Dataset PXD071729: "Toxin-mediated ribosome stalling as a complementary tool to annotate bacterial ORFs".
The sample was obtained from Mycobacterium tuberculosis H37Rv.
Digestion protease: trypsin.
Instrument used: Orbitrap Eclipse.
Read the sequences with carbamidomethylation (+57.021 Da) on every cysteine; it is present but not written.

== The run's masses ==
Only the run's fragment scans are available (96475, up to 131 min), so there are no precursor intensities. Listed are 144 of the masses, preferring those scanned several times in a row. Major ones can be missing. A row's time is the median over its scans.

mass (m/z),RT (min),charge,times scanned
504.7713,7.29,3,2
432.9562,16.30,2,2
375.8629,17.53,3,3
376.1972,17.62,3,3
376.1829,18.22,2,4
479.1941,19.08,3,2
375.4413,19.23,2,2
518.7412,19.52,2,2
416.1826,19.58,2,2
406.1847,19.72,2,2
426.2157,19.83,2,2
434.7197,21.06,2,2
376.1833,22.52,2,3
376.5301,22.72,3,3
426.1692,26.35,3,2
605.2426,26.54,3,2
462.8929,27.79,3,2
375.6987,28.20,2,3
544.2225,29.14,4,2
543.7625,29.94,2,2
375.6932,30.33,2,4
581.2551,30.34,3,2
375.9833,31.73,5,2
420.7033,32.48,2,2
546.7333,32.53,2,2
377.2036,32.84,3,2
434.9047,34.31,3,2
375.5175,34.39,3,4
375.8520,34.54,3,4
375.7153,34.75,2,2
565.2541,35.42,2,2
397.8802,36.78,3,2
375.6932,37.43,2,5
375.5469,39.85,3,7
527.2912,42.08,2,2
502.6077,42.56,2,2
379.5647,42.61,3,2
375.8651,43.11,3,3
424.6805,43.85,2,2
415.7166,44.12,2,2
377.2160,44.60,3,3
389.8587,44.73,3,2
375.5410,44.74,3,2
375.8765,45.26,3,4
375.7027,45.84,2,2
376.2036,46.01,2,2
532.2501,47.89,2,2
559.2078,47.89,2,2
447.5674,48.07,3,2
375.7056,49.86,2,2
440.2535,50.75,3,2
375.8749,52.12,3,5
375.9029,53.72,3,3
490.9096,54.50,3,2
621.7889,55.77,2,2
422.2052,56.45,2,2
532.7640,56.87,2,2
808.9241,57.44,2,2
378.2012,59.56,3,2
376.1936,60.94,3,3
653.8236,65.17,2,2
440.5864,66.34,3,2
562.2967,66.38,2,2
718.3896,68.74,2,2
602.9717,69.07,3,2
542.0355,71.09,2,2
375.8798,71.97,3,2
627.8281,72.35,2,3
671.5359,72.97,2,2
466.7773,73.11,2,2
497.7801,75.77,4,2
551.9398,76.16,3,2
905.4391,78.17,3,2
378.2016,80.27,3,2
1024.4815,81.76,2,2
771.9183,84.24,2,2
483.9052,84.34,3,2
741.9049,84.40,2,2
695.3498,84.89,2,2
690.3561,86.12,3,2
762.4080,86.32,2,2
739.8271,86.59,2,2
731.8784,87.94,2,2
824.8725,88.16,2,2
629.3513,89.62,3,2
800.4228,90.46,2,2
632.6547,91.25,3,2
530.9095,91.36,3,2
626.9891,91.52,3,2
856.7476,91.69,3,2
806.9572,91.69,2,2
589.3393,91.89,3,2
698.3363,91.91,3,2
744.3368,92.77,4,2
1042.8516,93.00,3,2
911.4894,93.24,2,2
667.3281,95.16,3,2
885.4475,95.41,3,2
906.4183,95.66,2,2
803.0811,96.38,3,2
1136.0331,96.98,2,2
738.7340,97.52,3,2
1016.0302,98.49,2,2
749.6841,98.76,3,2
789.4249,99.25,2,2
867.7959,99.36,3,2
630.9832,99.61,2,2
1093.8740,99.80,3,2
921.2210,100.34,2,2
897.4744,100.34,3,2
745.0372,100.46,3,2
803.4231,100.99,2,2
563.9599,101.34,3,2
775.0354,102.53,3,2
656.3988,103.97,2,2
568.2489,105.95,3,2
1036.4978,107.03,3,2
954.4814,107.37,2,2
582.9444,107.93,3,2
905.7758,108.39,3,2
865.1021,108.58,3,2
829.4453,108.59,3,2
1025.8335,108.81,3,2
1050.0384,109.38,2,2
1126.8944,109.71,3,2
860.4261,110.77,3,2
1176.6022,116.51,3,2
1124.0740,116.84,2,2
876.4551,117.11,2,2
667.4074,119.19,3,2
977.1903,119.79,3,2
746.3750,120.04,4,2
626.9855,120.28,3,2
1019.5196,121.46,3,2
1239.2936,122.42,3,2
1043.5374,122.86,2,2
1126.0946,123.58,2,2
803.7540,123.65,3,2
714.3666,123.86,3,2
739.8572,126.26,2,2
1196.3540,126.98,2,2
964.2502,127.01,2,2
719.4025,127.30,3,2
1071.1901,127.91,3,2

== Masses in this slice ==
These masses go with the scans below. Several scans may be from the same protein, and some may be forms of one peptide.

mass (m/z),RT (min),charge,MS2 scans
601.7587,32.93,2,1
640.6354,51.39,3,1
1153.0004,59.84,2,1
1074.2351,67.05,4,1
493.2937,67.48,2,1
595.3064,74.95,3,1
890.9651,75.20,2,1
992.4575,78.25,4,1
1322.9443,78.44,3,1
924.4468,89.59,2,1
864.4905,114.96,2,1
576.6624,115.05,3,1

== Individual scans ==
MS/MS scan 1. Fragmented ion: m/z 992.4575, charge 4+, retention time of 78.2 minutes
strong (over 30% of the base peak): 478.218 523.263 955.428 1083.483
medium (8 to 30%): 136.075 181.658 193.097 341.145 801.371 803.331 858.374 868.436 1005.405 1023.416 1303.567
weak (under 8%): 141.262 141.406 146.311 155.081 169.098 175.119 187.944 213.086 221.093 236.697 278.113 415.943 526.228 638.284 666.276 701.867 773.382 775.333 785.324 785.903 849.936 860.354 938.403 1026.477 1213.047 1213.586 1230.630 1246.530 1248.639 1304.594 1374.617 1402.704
Putative IDs:
1. GYPDQGQGGYPPPYEQRPPVSPGPAAGYGAPGYDQGYR: 90%
Protein: FHA domain-containing protein FhaA (fhaA, P71590)
Ion assignments: 175.119 y1+; 523.263 y4+; 638.284 y5+; 858.374 y7+; 955.428 y8+; 478.218 y8++; 1083.483 y10+; 1303.567 y12+; 1374.617 y13+; 221.093 b2+; 803.331 b8+; 860.354 b9+; 1023.416 b10+; 938.403 y8-NH3+; 785.324 b8-H2O+; 1005.405 b10-H2O+; 193.097 a2+; 775.333 a8+; 155.081 int(PG); 169.098 int(PA); 213.086 int(PD); 278.113 int(GGY); 341.145 int(PDQ); 526.228 int(PDQGQ); 136.075 imm(Y)

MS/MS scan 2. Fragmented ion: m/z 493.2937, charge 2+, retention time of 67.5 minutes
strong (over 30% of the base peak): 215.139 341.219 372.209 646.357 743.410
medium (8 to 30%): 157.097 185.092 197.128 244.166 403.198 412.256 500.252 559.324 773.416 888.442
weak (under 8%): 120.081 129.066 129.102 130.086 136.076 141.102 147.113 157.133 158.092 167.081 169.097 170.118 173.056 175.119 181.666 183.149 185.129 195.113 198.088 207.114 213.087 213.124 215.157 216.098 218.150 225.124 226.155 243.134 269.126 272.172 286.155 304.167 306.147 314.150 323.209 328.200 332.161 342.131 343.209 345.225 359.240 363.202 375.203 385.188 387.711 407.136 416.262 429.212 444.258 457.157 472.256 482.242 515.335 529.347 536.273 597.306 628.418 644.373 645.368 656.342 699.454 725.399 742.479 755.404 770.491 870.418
Putative IDs:
1. GASAALGVLAR: 90%
Protein: Putative 8-amino-7-oxononanoate synthase 2 (bioF2, P9WQ85)
Ion assignments: 175.119 y1+; 359.240 y3+; 515.335 y5+; 628.418 y6+; 699.454 y7+; 770.491 y8+; 129.066 b2+; 216.098 b3+; 158.092 y1-NH3+; 198.088 b3-H2O+; 269.126 b4-H2O+
Probable co-eluting peptide: EIPSFAPPK, charge 2, m/z 493.27; its peaks: 147.113 y1+; 243.134 b2+; 244.166 y2+; 341.219 y3+; 412.256 y4+; 559.324 y5+; 646.357 y6+; 743.410 y7+

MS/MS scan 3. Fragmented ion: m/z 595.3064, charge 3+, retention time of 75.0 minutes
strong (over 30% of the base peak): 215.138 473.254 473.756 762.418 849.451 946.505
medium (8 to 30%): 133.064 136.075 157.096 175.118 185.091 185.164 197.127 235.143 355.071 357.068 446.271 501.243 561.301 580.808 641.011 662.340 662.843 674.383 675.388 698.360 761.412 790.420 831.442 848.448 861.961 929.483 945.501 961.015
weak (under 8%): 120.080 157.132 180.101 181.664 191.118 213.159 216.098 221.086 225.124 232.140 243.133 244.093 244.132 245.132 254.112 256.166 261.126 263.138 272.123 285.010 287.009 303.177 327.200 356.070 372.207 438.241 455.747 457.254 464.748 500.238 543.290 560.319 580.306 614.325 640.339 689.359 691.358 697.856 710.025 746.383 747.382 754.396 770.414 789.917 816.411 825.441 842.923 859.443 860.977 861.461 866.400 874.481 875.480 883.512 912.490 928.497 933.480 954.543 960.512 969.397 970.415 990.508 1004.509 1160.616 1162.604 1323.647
Putative IDs:
1. VYVDESHALGVLGPDGR: 90%
Protein: Putative 8-amino-7-oxononanoate synthase 2 (bioF2, P9WQ85)
Ion assignments: 175.118 y1+; 232.140 y2+; 501.243 y5+; 614.325 y6+; 770.414 y8+; 883.512 y9+; 954.543 y10+; 842.923 y16++; 263.138 b2+; 1160.616 y12-H2O+; 580.808 y12-H2O++; 245.132 b2-H2O+; 235.143 a2+; 136.075 imm(Y)
Probable co-eluting peptide: ELPSSLDSALR, charge 2, m/z 594.32; its peaks: 243.133 b2+; 446.271 y4+; 561.301 y5+; 674.383 y6+; 761.412 y7+; 848.448 y8+; 945.501 y9+

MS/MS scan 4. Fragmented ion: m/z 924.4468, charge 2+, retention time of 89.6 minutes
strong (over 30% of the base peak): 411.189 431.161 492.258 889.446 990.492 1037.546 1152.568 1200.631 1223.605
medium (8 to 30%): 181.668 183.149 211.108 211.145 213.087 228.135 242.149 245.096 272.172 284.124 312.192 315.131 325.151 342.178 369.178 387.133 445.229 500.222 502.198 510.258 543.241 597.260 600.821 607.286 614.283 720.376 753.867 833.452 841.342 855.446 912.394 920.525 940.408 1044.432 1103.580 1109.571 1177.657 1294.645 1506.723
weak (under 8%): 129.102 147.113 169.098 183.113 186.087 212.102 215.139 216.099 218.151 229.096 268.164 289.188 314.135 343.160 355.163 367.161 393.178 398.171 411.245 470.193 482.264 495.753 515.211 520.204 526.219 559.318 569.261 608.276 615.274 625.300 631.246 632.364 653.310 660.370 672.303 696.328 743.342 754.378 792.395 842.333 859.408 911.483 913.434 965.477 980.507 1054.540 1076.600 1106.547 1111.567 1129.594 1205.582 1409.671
Putative IDs: unidentified
Several fragments fit a peptide of similar m/z: LNNPDAANGFILDGYPR, charge 2, m/z 923.96; its peaks: 228.135 b2+; 272.172 y2+; 342.178 b3+; 492.258 y4+; 607.286 y5+; 696.328 b7+; 833.452 y7+; 1037.546 y9+

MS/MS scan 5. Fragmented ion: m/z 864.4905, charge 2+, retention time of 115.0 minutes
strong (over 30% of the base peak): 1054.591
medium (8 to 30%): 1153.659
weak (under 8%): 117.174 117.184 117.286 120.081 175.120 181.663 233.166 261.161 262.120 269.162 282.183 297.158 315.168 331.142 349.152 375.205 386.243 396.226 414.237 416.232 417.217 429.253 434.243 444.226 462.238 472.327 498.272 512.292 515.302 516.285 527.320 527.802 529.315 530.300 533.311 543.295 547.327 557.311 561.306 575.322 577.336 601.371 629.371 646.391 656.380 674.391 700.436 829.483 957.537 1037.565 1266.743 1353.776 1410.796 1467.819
Putative IDs:
1. IFGGSIVPQEVEALLR: 99%
Protein: FHA domain-containing protein FhaA (fhaA, P71590)
Ion assignments: 175.120 y1+; 472.327 y4+; 601.371 y5+; 700.436 y6+; 829.483 y7+; 957.537 y8+; 1054.591 y9+; 527.802 y9++; 1153.659 y10+; 577.336 y10++; 1266.743 y11+; 1353.776 y12+; 1410.796 y13+; 1467.819 y14+; 261.161 b2+; 375.205 b4+; 462.238 b5+; 575.322 b6+; 674.391 b7+; 1037.565 y9-NH3+; 444.226 b5-H2O+; 557.311 b6-H2O+; 656.380 b7-H2O+; 233.166 a2+; 434.243 a5+; 547.327 a6+; 646.391 a7+; 262.120 int(FGG); 315.168 int(GGSI); 349.152 int(FGGS); 120.081 imm(F)

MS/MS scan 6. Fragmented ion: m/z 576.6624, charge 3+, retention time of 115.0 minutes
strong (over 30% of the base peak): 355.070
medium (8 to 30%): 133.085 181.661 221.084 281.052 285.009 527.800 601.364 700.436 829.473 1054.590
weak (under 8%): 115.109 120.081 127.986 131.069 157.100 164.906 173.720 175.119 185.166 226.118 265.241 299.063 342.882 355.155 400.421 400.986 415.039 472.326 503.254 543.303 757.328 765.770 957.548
Same neutral mass as scan 5, in a different charge state and at about the same time. The peaks in common include scan 5's y1+, y4+, y5+, y6+, y7+, y8+, y9+ and y9++.
Putative IDs:
1. IFGGSIVPQEVEALLR: 90%
Protein: FHA domain-containing protein FhaA (fhaA, P71590)
Ion assignments: 175.119 y1+; 472.326 y4+; 601.364 y5+; 700.436 y6+; 829.473 y7+; 957.548 y8+; 1054.590 y9+; 527.800 y9++; 120.081 imm(F)

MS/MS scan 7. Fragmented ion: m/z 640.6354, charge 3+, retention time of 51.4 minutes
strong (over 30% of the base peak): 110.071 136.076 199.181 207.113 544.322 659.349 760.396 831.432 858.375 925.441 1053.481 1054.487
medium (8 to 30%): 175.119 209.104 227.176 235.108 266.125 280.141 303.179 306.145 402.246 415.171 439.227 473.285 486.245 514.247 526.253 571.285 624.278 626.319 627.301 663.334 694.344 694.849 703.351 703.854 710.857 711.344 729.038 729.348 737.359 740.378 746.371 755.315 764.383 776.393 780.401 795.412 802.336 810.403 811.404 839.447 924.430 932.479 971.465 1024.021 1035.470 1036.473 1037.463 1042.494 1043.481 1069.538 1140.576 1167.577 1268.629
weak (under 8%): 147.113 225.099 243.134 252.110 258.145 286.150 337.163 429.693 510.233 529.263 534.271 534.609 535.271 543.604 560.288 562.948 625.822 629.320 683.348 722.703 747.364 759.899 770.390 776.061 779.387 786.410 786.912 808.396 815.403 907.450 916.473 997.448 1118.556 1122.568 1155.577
Putative IDs:
1. HEEGSYVPSGPPGPPEQR: 85%
2. other: 15%
Protein: FHA domain-containing protein FhaA (fhaA, P71590)
Ion assignments: 175.119 y1+; 303.179 y2+; 626.319 y5+; 683.348 y6+; 780.401 y7+; 439.227 y8++; 1118.556 y11+; 802.336 b7+; 286.150 y2-NH3+; 916.473 y9-H2O+; 110.071 imm(H); 136.076 imm(Y)

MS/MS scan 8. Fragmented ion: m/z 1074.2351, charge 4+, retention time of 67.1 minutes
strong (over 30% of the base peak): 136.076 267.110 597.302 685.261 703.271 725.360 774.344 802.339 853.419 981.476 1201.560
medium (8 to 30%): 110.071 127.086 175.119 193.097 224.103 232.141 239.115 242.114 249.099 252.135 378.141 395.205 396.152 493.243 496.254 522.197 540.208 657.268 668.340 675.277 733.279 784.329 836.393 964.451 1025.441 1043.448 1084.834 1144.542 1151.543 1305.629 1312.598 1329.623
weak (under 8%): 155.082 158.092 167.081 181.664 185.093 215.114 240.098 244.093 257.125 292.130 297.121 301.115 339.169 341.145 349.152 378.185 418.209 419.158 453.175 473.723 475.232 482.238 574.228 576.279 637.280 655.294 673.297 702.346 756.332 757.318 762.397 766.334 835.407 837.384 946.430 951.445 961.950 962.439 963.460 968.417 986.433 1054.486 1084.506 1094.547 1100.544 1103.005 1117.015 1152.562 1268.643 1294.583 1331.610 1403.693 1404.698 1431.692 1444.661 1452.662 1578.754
Putative IDs:
1. HEEGSYVPSGPPGPPEQRPAYPDQGGYDQGYQQGATTYGR: 99%
Protein: FHA domain-containing protein FhaA (fhaA, P71590)
Ion assignments: 175.119 y1+; 232.141 y2+; 395.205 y3+; 496.254 y4+; 597.302 y5+; 668.340 y6+; 725.360 y7+; 853.419 y8+; 981.476 y9+; 1144.542 y10+; 1201.560 y11+; 1329.623 y12+; 1444.661 y13+; 1084.506 y30+++; 267.110 b2+; 396.152 b3+; 453.175 b4+; 540.208 b5+; 703.271 b6+; 802.339 b7+; 986.433 b9+; 1043.448 b10+; 1294.583 b13+; 951.445 b18++; 1117.015 b21++; 158.092 y1-NH3+; 215.114 y2-NH3+; 835.407 y8-H2O+; 836.393 y8-NH3+; 418.209 y8-H2O++; 963.460 y9-H2O+; 964.451 y9-NH3+; 482.238 y9-H2O++; 1312.598 y12-NH3+; 249.099 b2-H2O+; 378.141 b3-H2O+; 522.197 b5-H2O+; 685.261 b6-H2O+; 784.329 b7-H2O+; 968.417 b9-H2O+; 1025.441 b10-H2O+; 239.115 a2+; 675.277 a6+; 774.344 a7+; 127.086 int(GP-CO); 155.082 int(GP); 167.081 int(PS-H2O); 185.093 int(PS); 224.103 int(PSG-H2O); 242.114 int(PSG); 244.093 int(DQ); 252.135 int(GPP); 257.125 int(QQ); 292.130 int(YQ); 301.115 int(DQG); 339.169 int(PSGP); 341.145 int(PDQ); 349.152 int(QGY); 493.243 int(PSGPPG); 110.071 imm(H); 136.076 imm(Y); 1084.834 y30+++ iso1

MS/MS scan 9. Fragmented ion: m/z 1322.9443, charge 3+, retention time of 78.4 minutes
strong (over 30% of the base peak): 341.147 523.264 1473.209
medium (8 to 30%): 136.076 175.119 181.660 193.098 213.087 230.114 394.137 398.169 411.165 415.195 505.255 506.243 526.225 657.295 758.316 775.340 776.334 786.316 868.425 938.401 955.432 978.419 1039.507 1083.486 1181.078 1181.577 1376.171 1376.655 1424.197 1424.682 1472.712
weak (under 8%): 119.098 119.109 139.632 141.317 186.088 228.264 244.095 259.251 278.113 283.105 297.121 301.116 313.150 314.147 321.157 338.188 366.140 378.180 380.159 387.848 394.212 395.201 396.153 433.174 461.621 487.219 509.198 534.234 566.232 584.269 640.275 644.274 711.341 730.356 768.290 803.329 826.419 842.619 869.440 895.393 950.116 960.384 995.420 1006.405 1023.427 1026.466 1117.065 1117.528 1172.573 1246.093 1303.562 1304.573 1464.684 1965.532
The same neutral mass as scan 1, at another charge and at about the same time. Recurring here: that scan's b8+, b10+, y1+, y4+, y8+, y10+ and y12+.
Putative IDs:
1. GYPDQGQGGYPPPYEQRPPVSPGPAAGYGAPGYDQGYR: 90%
Protein: FHA domain-containing protein FhaA (fhaA, P71590)
Ion assignments: 175.119 y1+; 338.188 y2+; 395.201 y3+; 523.264 y4+; 955.432 y8+; 1026.466 y9+; 1083.486 y10+; 1303.562 y12+; 1117.065 y22++; 1181.078 y23++; 1424.197 y27++; 1472.712 y28++; 433.174 b4+; 803.329 b8+; 1023.427 b10+; 321.157 y2-NH3+; 378.180 y3-NH3+; 505.255 y4-H2O+; 506.243 y4-NH3+; 938.401 y8-NH3+; 1172.573 y23-NH3++; 786.316 b8-NH3+; 1006.405 b10-NH3+; 193.098 a2+; 775.340 a8+; 995.420 a10+; 278.113 int(GGY); 301.116 int(DQG); 314.147 int(QGQ); 341.147 int(PDQ); 394.212 int(PGPAA); 398.169 int(PDQG); 487.219 int(PPYE); 526.225 int(PDQGQ); 136.076 imm(Y); 1181.577 y23++ iso1; 1304.573 y12+ iso1; 1473.209 y28++ iso1

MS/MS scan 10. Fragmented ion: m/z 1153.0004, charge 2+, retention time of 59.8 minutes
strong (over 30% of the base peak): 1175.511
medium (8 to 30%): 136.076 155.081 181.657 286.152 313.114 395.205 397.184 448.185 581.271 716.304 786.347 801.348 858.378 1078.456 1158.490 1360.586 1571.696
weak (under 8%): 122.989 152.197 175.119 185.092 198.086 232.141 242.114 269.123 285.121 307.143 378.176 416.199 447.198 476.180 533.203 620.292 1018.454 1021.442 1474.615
Putative IDs:
1. QSGGYGPSPGGGQPGYGGYGEYGR: 99%
Protein: FHA domain-containing protein FhaA (fhaA, P71590)
Ion assignments: 175.119 y1+; 232.141 y2+; 395.205 y3+; 581.271 y5+; 801.348 y7+; 858.378 y8+; 1021.442 y9+; 1078.456 y10+; 1175.511 y11+; 1360.586 y13+; 1474.615 y15+; 1571.696 y16+; 786.347 y16++; 378.176 y3-NH3+; 1158.490 y11-NH3+; 198.086 b2-H2O+; 313.114 b4-NH3+; 476.180 b5-NH3+; 533.203 b6-NH3+; 716.304 b8-H2O+; 155.081 int(GP); 185.092 int(PS); 242.114 int(GPS); 269.123 int(PGGG); 397.184 int(PGGGQ); 136.076 imm(Y)

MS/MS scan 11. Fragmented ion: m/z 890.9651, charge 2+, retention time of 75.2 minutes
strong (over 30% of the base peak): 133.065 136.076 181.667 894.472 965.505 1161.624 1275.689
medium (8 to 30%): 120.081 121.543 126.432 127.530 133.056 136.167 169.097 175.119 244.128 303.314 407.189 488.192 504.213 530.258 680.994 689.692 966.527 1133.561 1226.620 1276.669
Putative IDs:
1. SGVYVNPVAPPAVPEER: 99%
Protein: Putative 8-amino-7-oxononanoate synthase 2 (bioF2, P9WQ85)
Ion assignments: 175.119 y1+; 530.258 y4+; 894.472 y8+; 965.505 y9+; 1161.624 y11+; 1275.689 y12+; 244.128 b3+; 407.189 b4+; 169.097 int(AP); 136.076 imm(Y)

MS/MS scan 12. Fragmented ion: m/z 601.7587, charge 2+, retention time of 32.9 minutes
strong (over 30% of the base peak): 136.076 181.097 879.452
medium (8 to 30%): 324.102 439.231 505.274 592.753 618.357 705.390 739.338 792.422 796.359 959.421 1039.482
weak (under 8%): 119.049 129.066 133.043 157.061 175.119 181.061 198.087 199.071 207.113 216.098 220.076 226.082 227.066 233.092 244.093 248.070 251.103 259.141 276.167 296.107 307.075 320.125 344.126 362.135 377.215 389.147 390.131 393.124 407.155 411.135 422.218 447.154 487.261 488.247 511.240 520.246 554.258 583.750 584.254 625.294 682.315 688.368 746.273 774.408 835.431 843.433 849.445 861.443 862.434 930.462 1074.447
Putative IDs:
1. QDYGGGADYTR: 99%
Protein: FHA domain-containing protein FhaA (fhaA, P71590)
Ion assignments: 175.119 y1+; 276.167 y2+; 439.231 y3+; 554.258 y4+; 625.294 y5+; 682.315 y6+; 739.338 y7+; 796.359 y8+; 959.421 y9+; 1074.447 y10+; 244.093 b2+; 407.155 b3+; 259.141 y2-NH3+; 226.082 b2-H2O+; 227.066 b2-NH3+; 389.147 b3-H2O+; 390.131 b3-NH3+; 447.154 b4-NH3+; 746.273 b8-H2O+; 216.098 a2+; 592.753 precursor-H2O++; 136.076 imm(Y)
Probable co-eluting peptide: YCSSSLQTTR, charge 2, m/z 601.78; its peaks: 324.102 b2+; 377.215 y3+; 411.135 b3+; 505.274 y4+; 618.357 y5+; 705.390 y6+; 792.422 y7+; 879.452 y8+; 1039.482 y9+

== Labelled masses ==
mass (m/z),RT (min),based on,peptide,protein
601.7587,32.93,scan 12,QDYGGGADYTR,fhaA
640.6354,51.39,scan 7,HEEGSYVPSGPPGPPEQR,fhaA
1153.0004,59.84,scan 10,QSGGYGPSPGGGQPGYGGYGEYGR,fhaA
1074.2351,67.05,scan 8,HEEGSYVPSGPPGPPEQRPAYPDQGGYDQGYQQGATTYGR,fhaA
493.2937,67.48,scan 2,GASAALGVLAR,bioF2
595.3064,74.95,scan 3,VYVDESHALGVLGPDGR,bioF2
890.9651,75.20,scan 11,SGVYVNPVAPPAVPEER,bioF2
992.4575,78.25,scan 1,GYPDQGQGGYPPPYEQRPPVSPGPAAGYGAPGYDQGYR,fhaA
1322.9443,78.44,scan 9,GYPDQGQGGYPPPYEQRPPVSPGPAAGYGAPGYDQGYR,fhaA
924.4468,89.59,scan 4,unknown,-
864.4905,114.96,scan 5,IFGGSIVPQEVEALLR,fhaA
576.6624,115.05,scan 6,IFGGSIVPQEVEALLR,fhaA

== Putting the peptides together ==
- Scans 1, 5, 6, 7, 8, 9, 10 and 12: 6 peptides of FHA domain-containing protein FhaA (fhaA, P71590). These scans cover residues 26-41, 262-323 and 328-378 of its 527 residues.
- Scans 2, 3 and 11: 3 peptides of Putative 8-amino-7-oxononanoate synthase 2 (bioF2, P9WQ85). These scans cover residues 578-605 and 718-734 of its 771 residues.